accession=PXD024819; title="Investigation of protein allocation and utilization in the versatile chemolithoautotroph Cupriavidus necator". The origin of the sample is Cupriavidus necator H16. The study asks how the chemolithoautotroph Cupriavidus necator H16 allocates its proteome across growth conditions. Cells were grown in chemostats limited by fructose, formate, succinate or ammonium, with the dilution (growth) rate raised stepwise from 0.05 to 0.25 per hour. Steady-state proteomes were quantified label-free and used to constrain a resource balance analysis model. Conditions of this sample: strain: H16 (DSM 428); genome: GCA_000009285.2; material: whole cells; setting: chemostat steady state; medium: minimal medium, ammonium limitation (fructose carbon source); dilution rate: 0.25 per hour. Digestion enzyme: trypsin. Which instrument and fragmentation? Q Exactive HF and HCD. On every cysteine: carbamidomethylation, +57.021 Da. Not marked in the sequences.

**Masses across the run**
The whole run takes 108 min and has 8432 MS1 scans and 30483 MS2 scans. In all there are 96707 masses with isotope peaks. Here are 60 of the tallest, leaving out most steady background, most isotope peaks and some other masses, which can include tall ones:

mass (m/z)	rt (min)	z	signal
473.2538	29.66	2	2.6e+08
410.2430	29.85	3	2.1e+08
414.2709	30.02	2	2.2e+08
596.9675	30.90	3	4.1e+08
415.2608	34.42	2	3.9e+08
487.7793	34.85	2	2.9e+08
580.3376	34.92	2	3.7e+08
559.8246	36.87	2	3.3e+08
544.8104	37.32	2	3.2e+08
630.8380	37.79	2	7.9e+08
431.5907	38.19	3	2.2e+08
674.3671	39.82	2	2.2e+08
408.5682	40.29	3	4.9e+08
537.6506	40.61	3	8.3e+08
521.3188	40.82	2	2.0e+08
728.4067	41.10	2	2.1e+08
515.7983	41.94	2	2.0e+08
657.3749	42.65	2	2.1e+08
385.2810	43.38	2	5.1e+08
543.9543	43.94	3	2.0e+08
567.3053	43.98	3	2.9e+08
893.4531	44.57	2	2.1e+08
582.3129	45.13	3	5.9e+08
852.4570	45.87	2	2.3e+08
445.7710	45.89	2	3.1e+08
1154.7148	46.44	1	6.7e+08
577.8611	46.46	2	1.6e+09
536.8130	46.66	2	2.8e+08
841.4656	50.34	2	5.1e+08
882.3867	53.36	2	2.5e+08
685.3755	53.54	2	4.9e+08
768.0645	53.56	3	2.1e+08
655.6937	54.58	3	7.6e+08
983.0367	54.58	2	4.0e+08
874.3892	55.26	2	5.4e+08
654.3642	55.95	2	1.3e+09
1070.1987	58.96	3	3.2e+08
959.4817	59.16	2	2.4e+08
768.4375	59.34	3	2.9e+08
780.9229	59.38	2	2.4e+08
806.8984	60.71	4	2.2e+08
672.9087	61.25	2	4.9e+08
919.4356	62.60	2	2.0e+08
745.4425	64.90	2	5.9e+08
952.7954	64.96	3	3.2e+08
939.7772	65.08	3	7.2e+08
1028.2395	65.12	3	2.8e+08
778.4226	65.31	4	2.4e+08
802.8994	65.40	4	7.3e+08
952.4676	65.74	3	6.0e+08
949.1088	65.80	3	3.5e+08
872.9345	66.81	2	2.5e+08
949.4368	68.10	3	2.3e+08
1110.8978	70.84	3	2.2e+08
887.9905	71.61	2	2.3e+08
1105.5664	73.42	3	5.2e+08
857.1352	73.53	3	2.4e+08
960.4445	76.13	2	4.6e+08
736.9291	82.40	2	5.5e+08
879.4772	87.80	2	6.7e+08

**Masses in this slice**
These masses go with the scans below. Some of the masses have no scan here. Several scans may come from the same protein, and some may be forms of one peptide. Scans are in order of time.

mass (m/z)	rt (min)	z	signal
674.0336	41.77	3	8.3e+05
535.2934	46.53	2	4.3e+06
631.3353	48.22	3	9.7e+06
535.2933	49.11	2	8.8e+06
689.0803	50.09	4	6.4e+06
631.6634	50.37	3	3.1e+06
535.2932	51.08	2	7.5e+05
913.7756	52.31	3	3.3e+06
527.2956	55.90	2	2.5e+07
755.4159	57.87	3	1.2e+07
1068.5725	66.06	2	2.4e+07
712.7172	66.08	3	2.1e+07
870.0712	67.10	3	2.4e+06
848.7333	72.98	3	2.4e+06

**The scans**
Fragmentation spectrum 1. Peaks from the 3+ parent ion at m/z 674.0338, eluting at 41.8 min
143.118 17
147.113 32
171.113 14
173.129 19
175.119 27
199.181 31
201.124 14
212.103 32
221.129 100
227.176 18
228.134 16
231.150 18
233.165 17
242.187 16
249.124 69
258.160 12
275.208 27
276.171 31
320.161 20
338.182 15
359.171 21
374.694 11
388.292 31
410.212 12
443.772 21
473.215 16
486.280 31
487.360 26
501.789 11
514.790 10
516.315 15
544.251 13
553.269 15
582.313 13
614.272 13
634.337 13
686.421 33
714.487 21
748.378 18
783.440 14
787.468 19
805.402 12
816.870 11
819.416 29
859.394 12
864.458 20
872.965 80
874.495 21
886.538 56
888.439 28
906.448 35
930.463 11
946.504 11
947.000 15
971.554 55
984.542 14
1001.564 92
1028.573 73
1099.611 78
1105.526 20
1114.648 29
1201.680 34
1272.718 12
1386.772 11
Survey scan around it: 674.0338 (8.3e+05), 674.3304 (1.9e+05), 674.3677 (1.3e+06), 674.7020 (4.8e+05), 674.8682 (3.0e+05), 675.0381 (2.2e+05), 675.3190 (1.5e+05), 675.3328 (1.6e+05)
Peak annotations: {"147.113": "y1 +K", "275.208": "y2 +K", "388.292": "y3 +L", "487.360": "y4 +V", "714.487": "y6 +NL", "886.538": "y8 +GD", "443.772": "y8 2+", "1001.564": "y9 +D", "1114.648": "y10 +L", "1201.680": "y11 +S", "1272.718": "y12 +A", "1386.772": "y13 +N", "872.965": "y16 2+ +PNF", "582.313": "y16 3+", "946.504": "y17 2+ +F", "276.171": "b2 +KF", "634.337": "b5 +PNF", "748.378": "b6 +N", "374.694": "b6 2+", "819.416": "b7 +A", "410.212": "b7 2+", "906.448": "b8 +S", "984.542": "y9-NH3", "258.160": "b2-H2O", "888.439": "b8-H2O", "173.129": "SL-CO internal", "201.124": "SL internal", "212.103": "PN internal", "228.134": "NL internal", "242.187": "LK internal", "359.171": "FPN internal", "473.215": "PNFN internal", "544.251": "PNFNA internal", "947.000": "y17 2+ M+1"}
Best hit: KFPNFNASLDGDNLVLKK
Probability correct: 0.99
Protein: Dihydrolipoyllysine-residue acetyltransferase component of pyruvate dehydrogenase complex (pdhB, Q59098)

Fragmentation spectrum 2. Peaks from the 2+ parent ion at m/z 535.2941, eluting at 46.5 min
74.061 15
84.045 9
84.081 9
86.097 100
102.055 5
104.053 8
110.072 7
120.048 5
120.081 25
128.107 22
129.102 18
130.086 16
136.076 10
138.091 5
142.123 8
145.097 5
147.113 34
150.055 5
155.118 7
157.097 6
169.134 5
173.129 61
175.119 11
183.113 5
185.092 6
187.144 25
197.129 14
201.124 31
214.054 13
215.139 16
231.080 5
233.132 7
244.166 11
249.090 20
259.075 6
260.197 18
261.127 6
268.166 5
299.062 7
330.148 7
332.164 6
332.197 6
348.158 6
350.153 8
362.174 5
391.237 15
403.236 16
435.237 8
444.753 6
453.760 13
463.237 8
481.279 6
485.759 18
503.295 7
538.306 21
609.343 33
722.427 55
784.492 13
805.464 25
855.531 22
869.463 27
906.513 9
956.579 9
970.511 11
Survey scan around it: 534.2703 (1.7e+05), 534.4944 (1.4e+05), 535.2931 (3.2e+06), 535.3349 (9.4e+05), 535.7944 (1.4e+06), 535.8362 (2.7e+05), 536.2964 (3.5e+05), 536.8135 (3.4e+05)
Peak annotations: {"147.113": "y1 +K", "260.197": "y2 +I", "391.237": "y3 +M", "538.306": "y4 +F", "609.343": "y5 +A", "722.427": "y6 +L", "869.463": "y7 +M[+15.9949]", "435.237": "y7 2+", "970.511": "y8 +T", "485.759": "y8 2+", "201.124": "b2 +VT", "348.158": "b3 +M[+15.9949]", "129.102": "y1-H2O", "130.086": "y1-NH3", "805.464": "y7-CH4SO", "403.236": "y7-CH4SO 2+", "906.513": "y8-CH4SO", "453.760": "y8-CH4SO 2+", "183.113": "b2-H2O", "330.148": "b3-H2O", "173.129": "a2", "503.295": "precursor-CH4SO 2+", "231.080": "TM[+15.9949]-H2O internal", "233.132": "M[+15.9949]L-CO internal", "249.090": "TM[+15.9949] internal", "261.127": "M[+15.9949]L internal", "332.164": "M[+15.9949]LA internal", "332.197": "LAF internal", "350.153": "AFM internal", "362.174": "TM[+15.9949]L internal", "463.237": "LAFM internal", "74.061": "immonium T", "84.081": "immonium K-NH3", "86.097": "immonium L/I", "104.053": "immonium M", "120.081": "immonium F"}
Best hit: VTM[+15.9949]LAFMIK
Probability correct: 0.99
Protein: Dihydrolipoyllysine-residue acetyltransferase component of pyruvate dehydrogenase complex (pdhB, Q59098)

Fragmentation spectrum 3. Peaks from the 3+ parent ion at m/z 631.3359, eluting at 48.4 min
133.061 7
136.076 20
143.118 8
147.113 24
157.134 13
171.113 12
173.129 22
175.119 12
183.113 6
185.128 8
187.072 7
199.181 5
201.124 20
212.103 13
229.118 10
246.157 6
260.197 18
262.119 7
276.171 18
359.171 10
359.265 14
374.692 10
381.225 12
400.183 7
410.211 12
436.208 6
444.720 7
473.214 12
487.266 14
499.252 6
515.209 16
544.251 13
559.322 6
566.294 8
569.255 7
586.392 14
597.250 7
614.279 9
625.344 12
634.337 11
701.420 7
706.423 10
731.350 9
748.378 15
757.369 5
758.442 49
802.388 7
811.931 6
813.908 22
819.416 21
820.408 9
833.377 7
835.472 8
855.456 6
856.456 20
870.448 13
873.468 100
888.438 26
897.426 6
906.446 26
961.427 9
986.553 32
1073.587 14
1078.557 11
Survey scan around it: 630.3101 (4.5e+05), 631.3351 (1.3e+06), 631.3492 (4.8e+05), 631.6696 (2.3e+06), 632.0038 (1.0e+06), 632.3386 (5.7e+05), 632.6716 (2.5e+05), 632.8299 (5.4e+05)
Relative to scan 1, the neutral mass is about 128.09 Da lighter. Shared peaks include that scan's b2, b5, b6, b6 2+, b7, b7 2+, b8 and y1. Moved by the same mass: scan 1's y3 to 260.197 (y2 here), y4 to 359.265 (y3 here), y6 to 586.392 (y5 here), y8 to 758.442 (y7 here), y9 to 873.468 (y8 here).
Peak annotations: {"147.113": "y1 +K", "260.197": "y2 +L", "359.265": "y3 +V", "586.392": "y5 +NL", "701.420": "y6 +D", "758.442": "y7 +G", "873.468": "y8 +D", "986.553": "y9 +L", "1073.587": "y10 +S", "276.171": "b2 +KF", "487.266": "b4 +PN", "634.337": "b5 +F", "748.378": "b6 +N", "374.692": "b6 2+", "819.416": "b7 +A", "410.211": "b7 2+", "906.446": "b8 +S", "855.456": "y8-H2O", "731.350": "b6-NH3", "802.388": "b7-NH3", "888.438": "b8-H2O", "444.720": "b8-H2O 2+", "173.129": "SL-CO internal", "183.113": "SL-H2O internal", "201.124": "SL internal", "212.103": "PN internal", "229.118": "LD internal", "262.119": "NF internal", "359.171": "FPN internal", "400.183": "GDNL internal", "473.214": "PNFN internal", "544.251": "PNFNA internal"}
Best hit: KFPNFNASLDGDNLVLK
Probability correct: 0.99
Protein: Dihydrolipoyllysine-residue acetyltransferase component of pyruvate dehydrogenase complex (pdhB, Q59098)

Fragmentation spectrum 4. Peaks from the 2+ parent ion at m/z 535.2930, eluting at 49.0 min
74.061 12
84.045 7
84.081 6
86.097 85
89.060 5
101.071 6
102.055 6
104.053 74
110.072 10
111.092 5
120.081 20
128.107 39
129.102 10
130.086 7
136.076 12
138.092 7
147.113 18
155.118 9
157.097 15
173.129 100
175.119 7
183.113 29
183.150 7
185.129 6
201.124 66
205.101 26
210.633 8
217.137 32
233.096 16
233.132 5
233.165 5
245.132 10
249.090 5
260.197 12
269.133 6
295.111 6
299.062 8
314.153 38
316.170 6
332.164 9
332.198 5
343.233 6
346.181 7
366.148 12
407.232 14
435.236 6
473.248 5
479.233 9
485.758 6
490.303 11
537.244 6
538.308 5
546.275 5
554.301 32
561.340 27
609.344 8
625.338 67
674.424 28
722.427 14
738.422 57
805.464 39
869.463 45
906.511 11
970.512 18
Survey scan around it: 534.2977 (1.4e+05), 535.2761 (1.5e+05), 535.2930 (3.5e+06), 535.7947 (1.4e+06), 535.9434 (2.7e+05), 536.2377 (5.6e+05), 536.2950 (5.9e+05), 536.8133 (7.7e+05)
The same precursor as scan 2, but 3 min later. A modification may sit on another residue here, which would move the fragments between the two sites. The peaks in common include scan 2's b2, y1, y2, y7, y7 2+, y8 and y8 2+.
Peak annotations: {"147.113": "y1 +K", "260.197": "y2 +I", "407.232": "y3 +M[+15.9949]", "554.301": "y4 +F", "625.338": "y5 +A", "738.422": "y6 +L", "869.463": "y7 +M", "435.236": "y7 2+", "970.512": "y8 +T", "485.758": "y8 2+", "201.124": "b2 +VT", "332.164": "b3 +M", "129.102": "y1-H2O", "130.086": "y1-NH3", "343.233": "y3-CH4SO", "490.303": "y4-CH4SO", "561.340": "y5-CH4SO", "674.424": "y6-CH4SO", "805.464": "y7-CH4SO", "906.511": "y8-CH4SO", "183.113": "b2-H2O", "314.153": "b3-H2O", "173.129": "a2", "185.129": "LA internal", "205.101": "TM-CO internal", "217.137": "ML-CO internal", "233.096": "TM internal", "245.132": "ML internal", "295.111": "FM[+15.9949] internal", "316.170": "MLA internal", "332.198": "LAF internal", "346.181": "TML internal", "366.148": "AFM[+15.9949] internal", "479.233": "LAFM[+15.9949] internal", "74.061": "immonium T", "84.081": "immonium K-NH3", "86.097": "immonium L/I", "104.053": "immonium M", "120.081": "immonium F"}
Best hit: VTMLAFM[+15.9949]IK
Probability correct: 0.99
Protein: Dihydrolipoyllysine-residue acetyltransferase component of pyruvate dehydrogenase complex (pdhB, Q59098)

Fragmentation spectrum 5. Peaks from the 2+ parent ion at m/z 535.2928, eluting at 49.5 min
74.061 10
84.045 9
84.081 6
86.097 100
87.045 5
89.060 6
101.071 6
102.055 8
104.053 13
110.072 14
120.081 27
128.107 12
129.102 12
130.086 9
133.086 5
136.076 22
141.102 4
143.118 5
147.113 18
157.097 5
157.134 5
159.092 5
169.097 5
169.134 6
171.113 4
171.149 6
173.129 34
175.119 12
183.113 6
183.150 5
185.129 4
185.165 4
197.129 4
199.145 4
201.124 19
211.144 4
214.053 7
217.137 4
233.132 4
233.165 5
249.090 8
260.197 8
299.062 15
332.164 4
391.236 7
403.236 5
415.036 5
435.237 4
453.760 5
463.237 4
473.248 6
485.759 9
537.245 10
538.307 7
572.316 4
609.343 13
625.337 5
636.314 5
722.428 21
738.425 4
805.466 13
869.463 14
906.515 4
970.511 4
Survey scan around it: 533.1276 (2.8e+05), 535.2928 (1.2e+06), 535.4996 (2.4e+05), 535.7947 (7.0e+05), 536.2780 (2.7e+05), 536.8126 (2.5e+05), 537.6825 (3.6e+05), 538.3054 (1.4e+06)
The same precursor as scan 4 and at about the same time. A modification may sit on another residue here, which would move the fragments between the two sites. Recurring here: that scan's b2, y1, y2, y7, y7 2+, y8 and y8 2+.
Peak annotations: {"147.113": "y1 +K", "260.197": "y2 +I", "391.236": "y3 +M", "538.307": "y4 +F", "609.343": "y5 +A", "722.428": "y6 +L", "869.463": "y7 +M[+15.9949]", "435.237": "y7 2+", "970.511": "y8 +T", "485.759": "y8 2+", "201.124": "b2 +VT", "129.102": "y1-H2O", "130.086": "y1-NH3", "805.466": "y7-CH4SO", "403.236": "y7-CH4SO 2+", "906.515": "y8-CH4SO", "453.760": "y8-CH4SO 2+", "183.113": "b2-H2O", "173.129": "a2", "157.134": "LA-CO internal", "185.129": "LA internal", "249.090": "TM[+15.9949] internal", "332.164": "M[+15.9949]LA internal", "463.237": "LAFM internal", "74.061": "immonium T", "84.081": "immonium K-NH3", "86.097": "immonium L/I", "104.053": "immonium M", "120.081": "immonium F"}
Best hit: VTM[+15.9949]LAFMIK
Probability correct: 0.99
Protein: Dihydrolipoyllysine-residue acetyltransferase component of pyruvate dehydrogenase complex (pdhB, Q59098)

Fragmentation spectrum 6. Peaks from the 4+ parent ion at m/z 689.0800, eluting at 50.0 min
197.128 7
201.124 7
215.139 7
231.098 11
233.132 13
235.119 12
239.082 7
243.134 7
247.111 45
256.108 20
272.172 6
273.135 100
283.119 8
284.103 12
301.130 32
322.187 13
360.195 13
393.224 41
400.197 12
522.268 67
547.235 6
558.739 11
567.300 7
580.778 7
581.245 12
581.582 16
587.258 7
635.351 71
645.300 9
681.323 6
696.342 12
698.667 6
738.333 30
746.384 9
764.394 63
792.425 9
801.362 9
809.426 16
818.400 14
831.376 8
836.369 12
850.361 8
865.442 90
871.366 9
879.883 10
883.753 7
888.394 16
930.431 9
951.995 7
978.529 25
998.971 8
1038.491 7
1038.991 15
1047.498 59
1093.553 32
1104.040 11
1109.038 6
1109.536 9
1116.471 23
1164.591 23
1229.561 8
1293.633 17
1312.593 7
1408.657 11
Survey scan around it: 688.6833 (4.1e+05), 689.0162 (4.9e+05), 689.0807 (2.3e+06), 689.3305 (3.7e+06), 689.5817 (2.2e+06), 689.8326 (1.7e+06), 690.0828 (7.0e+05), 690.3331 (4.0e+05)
Peak annotations: {"322.187": "y2 +FR", "393.224": "y3 +A", "522.268": "y4 +E", "635.351": "y5 +L", "764.394": "y6 +E", "865.442": "y7 +T", "978.529": "y8 +I", "1093.553": "y9 +D", "1164.591": "y10 +A", "1293.633": "y11 +E", "1408.657": "y12 +D", "998.971": "y17 2+", "1047.498": "y18 2+ +P", "698.667": "y18 3+", "1104.040": "y19 2+ +I", "818.400": "y21 3+ +VM[+15.9949]", "301.130": "b2 +NW", "400.197": "b3 +V", "547.235": "b4 +M[+15.9949]", "888.394": "b15 2+", "746.384": "y6-H2O", "1038.491": "y18-H2O 2+", "1038.991": "y18-NH3 2+", "283.119": "b2-H2O", "284.103": "b2-NH3", "879.883": "b15-NH3 2+", "273.135": "a2", "197.128": "IT-H2O internal", "201.124": "VT internal", "215.139": "IT internal", "231.098": "TE internal", "235.119": "PH internal", "243.134": "EL internal", "247.111": "VM[+15.9949] internal", "360.195": "VM[+15.9949]I internal"}
Best hit: NWVM[+15.9949]IPHVTNHDEADITELEAFR
Probability correct: 0.99
Protein: Dihydrolipoyllysine-residue acetyltransferase component of pyruvate dehydrogenase complex (pdhB, Q59098)

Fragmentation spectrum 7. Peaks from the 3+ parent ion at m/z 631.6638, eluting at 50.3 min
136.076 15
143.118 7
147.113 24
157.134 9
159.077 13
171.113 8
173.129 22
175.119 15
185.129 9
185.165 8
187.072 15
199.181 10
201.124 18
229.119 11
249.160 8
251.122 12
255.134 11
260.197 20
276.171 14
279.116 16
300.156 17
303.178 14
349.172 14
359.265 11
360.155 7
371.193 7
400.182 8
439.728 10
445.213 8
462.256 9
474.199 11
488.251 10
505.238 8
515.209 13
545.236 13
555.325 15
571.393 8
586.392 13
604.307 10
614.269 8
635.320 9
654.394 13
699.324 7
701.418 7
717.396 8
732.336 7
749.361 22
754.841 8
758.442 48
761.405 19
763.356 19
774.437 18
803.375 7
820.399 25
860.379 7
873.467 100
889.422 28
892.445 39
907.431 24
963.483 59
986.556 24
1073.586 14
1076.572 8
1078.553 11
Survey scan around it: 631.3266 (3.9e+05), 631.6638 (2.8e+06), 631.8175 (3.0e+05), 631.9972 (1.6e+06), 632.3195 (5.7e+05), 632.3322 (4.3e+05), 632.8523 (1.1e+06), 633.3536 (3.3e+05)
Relative to scan 3, this peptide measures about 0.98 Da heavier. The peaks in common include that scan's y2, y3, y5, y6, y7, y8, y9 and y10. Moved by the same mass: that scan's b4 to 488.251, b5 to 635.320, b6 to 749.361, b7 to 820.399, b8 to 907.431.
Peak annotations: {"147.113": "y1 +K", "260.197": "y2 +L", "359.265": "y3 +V", "586.392": "y5 +NL", "701.418": "y6 +D", "758.442": "y7 +G", "873.467": "y8 +D", "986.556": "y9 +L", "1073.586": "y10 +S", "276.171": "b2 +KF", "488.251": "b4 +PN[+0.9840]", "635.320": "b5 +F", "749.361": "b6 +N", "820.399": "b7 +A", "907.431": "b8 +S", "732.336": "b6-NH3", "803.375": "b7-NH3", "889.422": "b8-H2O", "445.213": "b8-H2O 2+", "159.077": "AS internal", "173.129": "SL-CO internal", "201.124": "SL internal", "229.119": "LD internal", "360.155": "FPN[+0.9840] internal", "400.182": "GDNL internal", "474.199": "PN[+0.9840]FN internal", "545.236": "PN[+0.9840]FNA internal"}
Best hit: KFPN[+0.9840]FNASLDGDNLVLK
Probability correct: 0.95
Protein: Dihydrolipoyllysine-residue acetyltransferase component of pyruvate dehydrogenase complex (pdhB, Q59098)

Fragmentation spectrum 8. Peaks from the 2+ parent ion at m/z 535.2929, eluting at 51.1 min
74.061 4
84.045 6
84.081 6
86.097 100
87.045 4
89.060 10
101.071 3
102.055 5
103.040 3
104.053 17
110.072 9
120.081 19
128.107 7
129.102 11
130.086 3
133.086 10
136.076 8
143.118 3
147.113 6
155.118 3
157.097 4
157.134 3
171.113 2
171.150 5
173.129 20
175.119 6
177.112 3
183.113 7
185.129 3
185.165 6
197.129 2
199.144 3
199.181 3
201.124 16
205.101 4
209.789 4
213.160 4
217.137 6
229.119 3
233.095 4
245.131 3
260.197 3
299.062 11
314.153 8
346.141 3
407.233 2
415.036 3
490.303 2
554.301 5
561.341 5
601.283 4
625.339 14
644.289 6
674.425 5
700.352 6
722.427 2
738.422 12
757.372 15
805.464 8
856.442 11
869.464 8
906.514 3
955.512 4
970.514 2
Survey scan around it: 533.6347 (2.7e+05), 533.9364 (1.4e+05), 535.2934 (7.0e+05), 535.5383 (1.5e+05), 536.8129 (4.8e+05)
Same precursor as scan 4, but 2 min later. Shared peaks include that scan's y1, y2, y3, y4, y5, y6, y7 and y8.
Peak annotations: {"147.113": "y1 +K", "260.197": "y2 +I", "407.233": "y3 +M[+15.9949]", "554.301": "y4 +F", "625.339": "y5 +A", "738.422": "y6 +L", "869.464": "y7 +M", "970.514": "y8 +T", "201.124": "b2 +VT", "129.102": "y1-H2O", "130.086": "y1-NH3", "490.303": "y4-CH4SO", "561.341": "y5-CH4SO", "674.425": "y6-CH4SO", "805.464": "y7-CH4SO", "906.514": "y8-CH4SO", "183.113": "b2-H2O", "314.153": "b3-H2O", "173.129": "a2", "157.134": "LA-CO internal", "185.129": "LA internal", "205.101": "TM-CO internal", "217.137": "ML-CO internal", "233.095": "TM internal", "245.131": "ML internal", "74.061": "immonium T", "84.081": "immonium K-NH3", "86.097": "immonium L/I", "104.053": "immonium M", "120.081": "immonium F"}
Best hit: VTMLAFM[+15.9949]IK
Probability correct: 0.99
Protein: Dihydrolipoyllysine-residue acetyltransferase component of pyruvate dehydrogenase complex (pdhB, Q59098)

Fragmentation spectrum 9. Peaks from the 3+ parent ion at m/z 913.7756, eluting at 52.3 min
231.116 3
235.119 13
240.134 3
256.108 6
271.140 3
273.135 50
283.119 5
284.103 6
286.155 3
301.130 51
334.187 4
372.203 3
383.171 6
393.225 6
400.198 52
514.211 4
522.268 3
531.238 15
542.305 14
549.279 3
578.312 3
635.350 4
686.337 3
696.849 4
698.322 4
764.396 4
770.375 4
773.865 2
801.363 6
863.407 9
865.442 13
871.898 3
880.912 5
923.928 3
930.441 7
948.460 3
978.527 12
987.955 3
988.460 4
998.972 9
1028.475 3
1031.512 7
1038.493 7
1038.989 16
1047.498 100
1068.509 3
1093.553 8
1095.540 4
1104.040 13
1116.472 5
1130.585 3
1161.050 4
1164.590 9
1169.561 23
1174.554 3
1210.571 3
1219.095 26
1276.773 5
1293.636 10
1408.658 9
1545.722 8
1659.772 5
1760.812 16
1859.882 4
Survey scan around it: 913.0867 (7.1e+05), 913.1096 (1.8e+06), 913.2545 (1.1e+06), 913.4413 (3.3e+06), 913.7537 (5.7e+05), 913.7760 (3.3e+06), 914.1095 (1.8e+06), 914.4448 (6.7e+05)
Peak annotations: {"393.225": "y3 +AFR", "522.268": "y4 +E", "635.350": "y5 +L", "764.396": "y6 +E", "865.442": "y7 +T", "978.527": "y8 +I", "1093.553": "y9 +D", "1164.590": "y10 +A", "1293.636": "y11 +E", "1408.658": "y12 +D", "1545.722": "y13 +H", "1659.772": "y14 +N", "1760.812": "y15 +T", "880.912": "y15 2+", "1859.882": "y16 +V", "930.441": "y16 2+", "998.972": "y17 2+ +H", "1047.498": "y18 2+ +P", "1104.040": "y19 2+ +I", "1169.561": "y20 2+ +M", "1219.095": "y21 2+ +V", "301.130": "b2 +NW", "400.198": "b3 +V", "531.238": "b4 +M", "1038.493": "y18-H2O 2+", "1038.989": "y18-NH3 2+", "1161.050": "y20-NH3 2+", "1210.571": "y21-NH3 2+", "283.119": "b2-H2O", "284.103": "b2-NH3", "383.171": "b3-NH3", "514.211": "b4-NH3", "273.135": "a2", "372.203": "a3", "231.116": "VM internal", "235.119": "PH internal", "286.155": "WV internal", "334.187": "PHV internal", "549.279": "PHVTN internal", "686.337": "PHVTNH internal"}
Best hit: NWVMIPHVTNHDEADITELEAFR via the M+2 peak
Probability correct: 0.99
Protein: Dihydrolipoyllysine-residue acetyltransferase component of pyruvate dehydrogenase complex (pdhB, Q59098)

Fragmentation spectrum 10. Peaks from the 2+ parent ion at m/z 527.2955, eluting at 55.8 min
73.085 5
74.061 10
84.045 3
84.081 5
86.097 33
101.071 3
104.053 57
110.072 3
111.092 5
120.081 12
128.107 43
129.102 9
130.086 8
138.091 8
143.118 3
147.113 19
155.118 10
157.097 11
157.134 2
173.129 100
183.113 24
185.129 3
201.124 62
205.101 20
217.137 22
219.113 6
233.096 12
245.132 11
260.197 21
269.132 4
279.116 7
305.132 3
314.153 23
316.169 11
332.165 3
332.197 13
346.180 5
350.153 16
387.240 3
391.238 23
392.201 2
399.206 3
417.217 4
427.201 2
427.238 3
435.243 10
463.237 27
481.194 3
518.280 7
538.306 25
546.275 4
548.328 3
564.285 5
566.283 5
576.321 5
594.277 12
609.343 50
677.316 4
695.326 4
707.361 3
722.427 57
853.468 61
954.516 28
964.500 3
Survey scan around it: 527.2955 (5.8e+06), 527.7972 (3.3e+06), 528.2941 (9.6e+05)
Relative to scan 5, this peptide measures about 15.99 Da lighter. Recurring here: scan 5's b2, y1, y2, y3, y4, y5 and y6. Moved by the same mass, divided by the ion's charge: scan 5's y7 to 853.468, y7 2+ to 427.238, y8 to 954.516.
Peak annotations: {"147.113": "y1 +K", "260.197": "y2 +I", "391.238": "y3 +M", "538.306": "y4 +F", "609.343": "y5 +A", "722.427": "y6 +L", "853.468": "y7 +M", "427.238": "y7 2+", "954.516": "y8 +T", "201.124": "b2 +VT", "332.165": "b3 +M", "129.102": "y1-H2O", "130.086": "y1-NH3", "183.113": "b2-H2O", "314.153": "b3-H2O", "173.129": "a2", "157.134": "LA-CO internal", "185.129": "LA internal", "205.101": "TM-CO internal", "217.137": "ML-CO internal", "219.113": "AF internal", "233.096": "TM internal", "245.132": "ML internal", "279.116": "FM internal", "316.169": "MLA internal", "332.197": "LAF internal", "346.180": "TML internal", "350.153": "AFM internal", "392.201": "FMI internal", "417.217": "TMLA internal", "463.237": "MLAF internal", "74.061": "immonium T", "84.081": "immonium K-NH3", "86.097": "immonium L/I", "104.053": "immonium M", "120.081": "immonium F"}
Best hit: VTMLAFMIK
Probability correct: 0.99
Protein: Dihydrolipoyllysine-residue acetyltransferase component of pyruvate dehydrogenase complex (pdhB, Q59098)

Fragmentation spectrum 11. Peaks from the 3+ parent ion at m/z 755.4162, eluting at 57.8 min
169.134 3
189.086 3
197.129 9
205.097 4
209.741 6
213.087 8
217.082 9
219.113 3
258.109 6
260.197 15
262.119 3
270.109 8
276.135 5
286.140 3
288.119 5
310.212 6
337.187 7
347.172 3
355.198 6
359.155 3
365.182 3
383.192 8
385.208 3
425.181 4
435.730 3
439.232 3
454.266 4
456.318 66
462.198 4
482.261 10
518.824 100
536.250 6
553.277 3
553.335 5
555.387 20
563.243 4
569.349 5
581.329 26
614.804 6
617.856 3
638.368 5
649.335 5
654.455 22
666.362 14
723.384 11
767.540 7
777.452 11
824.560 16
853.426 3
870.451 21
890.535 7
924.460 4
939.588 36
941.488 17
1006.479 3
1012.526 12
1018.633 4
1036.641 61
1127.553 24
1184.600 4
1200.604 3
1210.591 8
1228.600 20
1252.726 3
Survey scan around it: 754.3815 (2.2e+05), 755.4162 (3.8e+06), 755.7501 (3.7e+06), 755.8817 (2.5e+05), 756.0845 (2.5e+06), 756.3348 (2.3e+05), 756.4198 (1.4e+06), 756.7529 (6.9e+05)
Peak annotations: {"260.197": "y2 +IK", "456.318": "y4 +PV", "555.387": "y5 +V", "654.455": "y6 +V", "767.540": "y7 +L", "824.560": "y8 +G", "939.588": "y9 +N[+0.9840]", "1036.641": "y10 +P", "518.824": "y10 2+", "569.349": "y11 2+ +T", "1252.726": "y12 +D", "439.232": "b3 +KYF", "553.277": "b4 +N", "666.362": "b5 +I", "723.384": "b6 +G", "870.451": "b7 +F", "435.730": "b7 2+", "941.488": "b8 +A", "1012.526": "b9 +A", "1127.553": "b10 +D", "1228.600": "b11 +T", "614.804": "b11 2+", "617.856": "y12-H2O 2+", "536.250": "b4-NH3", "649.335": "b5-NH3", "853.426": "b7-NH3", "924.460": "b8-NH3", "1210.591": "b11-H2O", "638.368": "a5", "1200.604": "a11", "169.134": "VP-CO internal", "189.086": "DT-CO internal", "197.129": "VP internal", "205.097": "GF internal", "213.087": "PN[+0.9840] internal", "217.082": "DT internal", "219.113": "FA internal", "258.109": "AAD internal", "262.119": "FN internal", "270.109": "PN[+0.9840]G internal", "276.135": "GFA internal", "286.140": "N[+0.9840]GL internal", "288.119": "ADT internal", "310.212": "PVI internal", "347.172": "GFAA internal", "359.155": "AADT internal", "383.192": "PN[+0.9840]GL internal", "385.208": "N[+0.9840]GLV internal", "425.181": "YFN internal", "482.261": "PN[+0.9840]GLV internal", "581.329": "PN[+0.9840]GLVV internal"}
Best hit: KYFNIGFAADTPN[+0.9840]GLVVPVIK
Probability correct: 0.99
Protein: Dihydrolipoyllysine-residue acetyltransferase component of pyruvate dehydrogenase complex (pdhB, Q59098)

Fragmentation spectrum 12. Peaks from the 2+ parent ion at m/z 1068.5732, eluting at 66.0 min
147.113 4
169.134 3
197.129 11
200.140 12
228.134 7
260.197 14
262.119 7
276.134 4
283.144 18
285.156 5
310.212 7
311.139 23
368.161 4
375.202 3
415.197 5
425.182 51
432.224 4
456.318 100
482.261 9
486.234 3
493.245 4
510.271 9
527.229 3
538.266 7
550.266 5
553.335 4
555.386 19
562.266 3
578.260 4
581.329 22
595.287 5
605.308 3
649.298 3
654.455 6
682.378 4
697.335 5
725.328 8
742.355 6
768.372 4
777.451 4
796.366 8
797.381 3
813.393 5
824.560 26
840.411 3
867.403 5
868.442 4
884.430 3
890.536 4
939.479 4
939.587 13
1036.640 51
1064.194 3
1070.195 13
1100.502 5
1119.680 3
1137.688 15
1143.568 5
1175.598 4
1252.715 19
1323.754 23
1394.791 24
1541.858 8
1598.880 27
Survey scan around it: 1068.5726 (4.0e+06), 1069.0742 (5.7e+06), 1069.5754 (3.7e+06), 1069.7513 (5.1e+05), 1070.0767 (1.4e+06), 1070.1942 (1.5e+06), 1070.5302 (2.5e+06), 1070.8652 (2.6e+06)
Relative to scan 11, the neutral mass is about 128.09 Da lighter. Recurring here: scan 11's y2, y4, y5, y6, y8, y9, y10 and y12. Moved by the same mass: scan 11's b3 to 311.139 (b2 here), b4 to 425.182 (b3 here), b5 to 538.266 (b4 here), b6 to 595.287 (b5 here), b7 to 742.355 (b6 here).
Peak annotations: {"147.113": "y1 +K", "260.197": "y2 +I", "456.318": "y4 +PV", "555.386": "y5 +V", "654.455": "y6 +V", "824.560": "y8 +GL", "939.587": "y9 +N[+0.9840]", "1036.640": "y10 +P", "1137.688": "y11 +T", "1252.715": "y12 +D", "1323.754": "y13 +A", "1394.791": "y14 +A", "1541.858": "y15 +F", "1598.880": "y16 +G", "311.139": "b2 +YF", "425.182": "b3 +N", "538.266": "b4 +I", "595.287": "b5 +G", "742.355": "b6 +F", "813.393": "b7 +A", "884.430": "b8 +A", "1100.502": "b10 +DT", "1119.680": "y11-H2O", "578.260": "b5-NH3", "725.328": "b6-NH3", "796.366": "b7-NH3", "867.403": "b8-NH3", "283.144": "a2", "510.271": "a4", "169.134": "VP-CO internal", "197.129": "VP internal", "200.140": "NI-CO internal", "228.134": "NI internal", "262.119": "FN internal", "276.134": "GFA internal", "285.156": "NIG internal", "310.212": "PVI internal", "375.202": "FNI internal", "432.224": "FNIG internal", "482.261": "PN[+0.9840]GLV internal", "581.329": "PN[+0.9840]GLVV internal"}
Best hit: YFNIGFAADTPN[+0.9840]GLVVPVIK
Probability correct: 0.99
Protein: Dihydrolipoyllysine-residue acetyltransferase component of pyruvate dehydrogenase complex (pdhB, Q59098)

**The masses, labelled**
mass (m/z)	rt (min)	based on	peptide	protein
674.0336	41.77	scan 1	KFPNFNASLDGDNLVLKK	pdhB
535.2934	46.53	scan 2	VTM[+15.9949]LAFMIK	pdhB
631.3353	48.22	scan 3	KFPNFNASLDGDNLVLK	pdhB
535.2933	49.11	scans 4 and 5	VTMLAFM[+15.9949]IK	pdhB
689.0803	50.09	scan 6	NWVM[+15.9949]IPHVTNHDEADITELEAFR	pdhB
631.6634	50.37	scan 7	KFPN[+0.9840]FNASLDGDNLVLK	pdhB
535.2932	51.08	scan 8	VTMLAFM[+15.9949]IK	pdhB
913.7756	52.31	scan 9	NWVMIPHVTNHDEADITELEAFR via the M+2 peak	pdhB
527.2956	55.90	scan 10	VTMLAFMIK	pdhB
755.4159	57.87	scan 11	KYFNIGFAADTPN[+0.9840]GLVVPVIK	pdhB
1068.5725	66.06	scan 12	YFNIGFAADTPN[+0.9840]GLVVPVIK	pdhB
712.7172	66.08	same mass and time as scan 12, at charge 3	YFNIGFAADTPN[+0.9840]GLVVPVIK	pdhB
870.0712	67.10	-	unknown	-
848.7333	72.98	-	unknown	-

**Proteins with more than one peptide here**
- Scans 1, 2, 3, 4, 5, 6, 7, 8, 9, 10, 11 and 12: 6 peptides of Dihydrolipoyllysine-residue acetyltransferase component of pyruvate dehydrogenase complex (pdhB, Q59098). These scans cover residues 346-368, 382-390 and 398-435 of its 553 residues.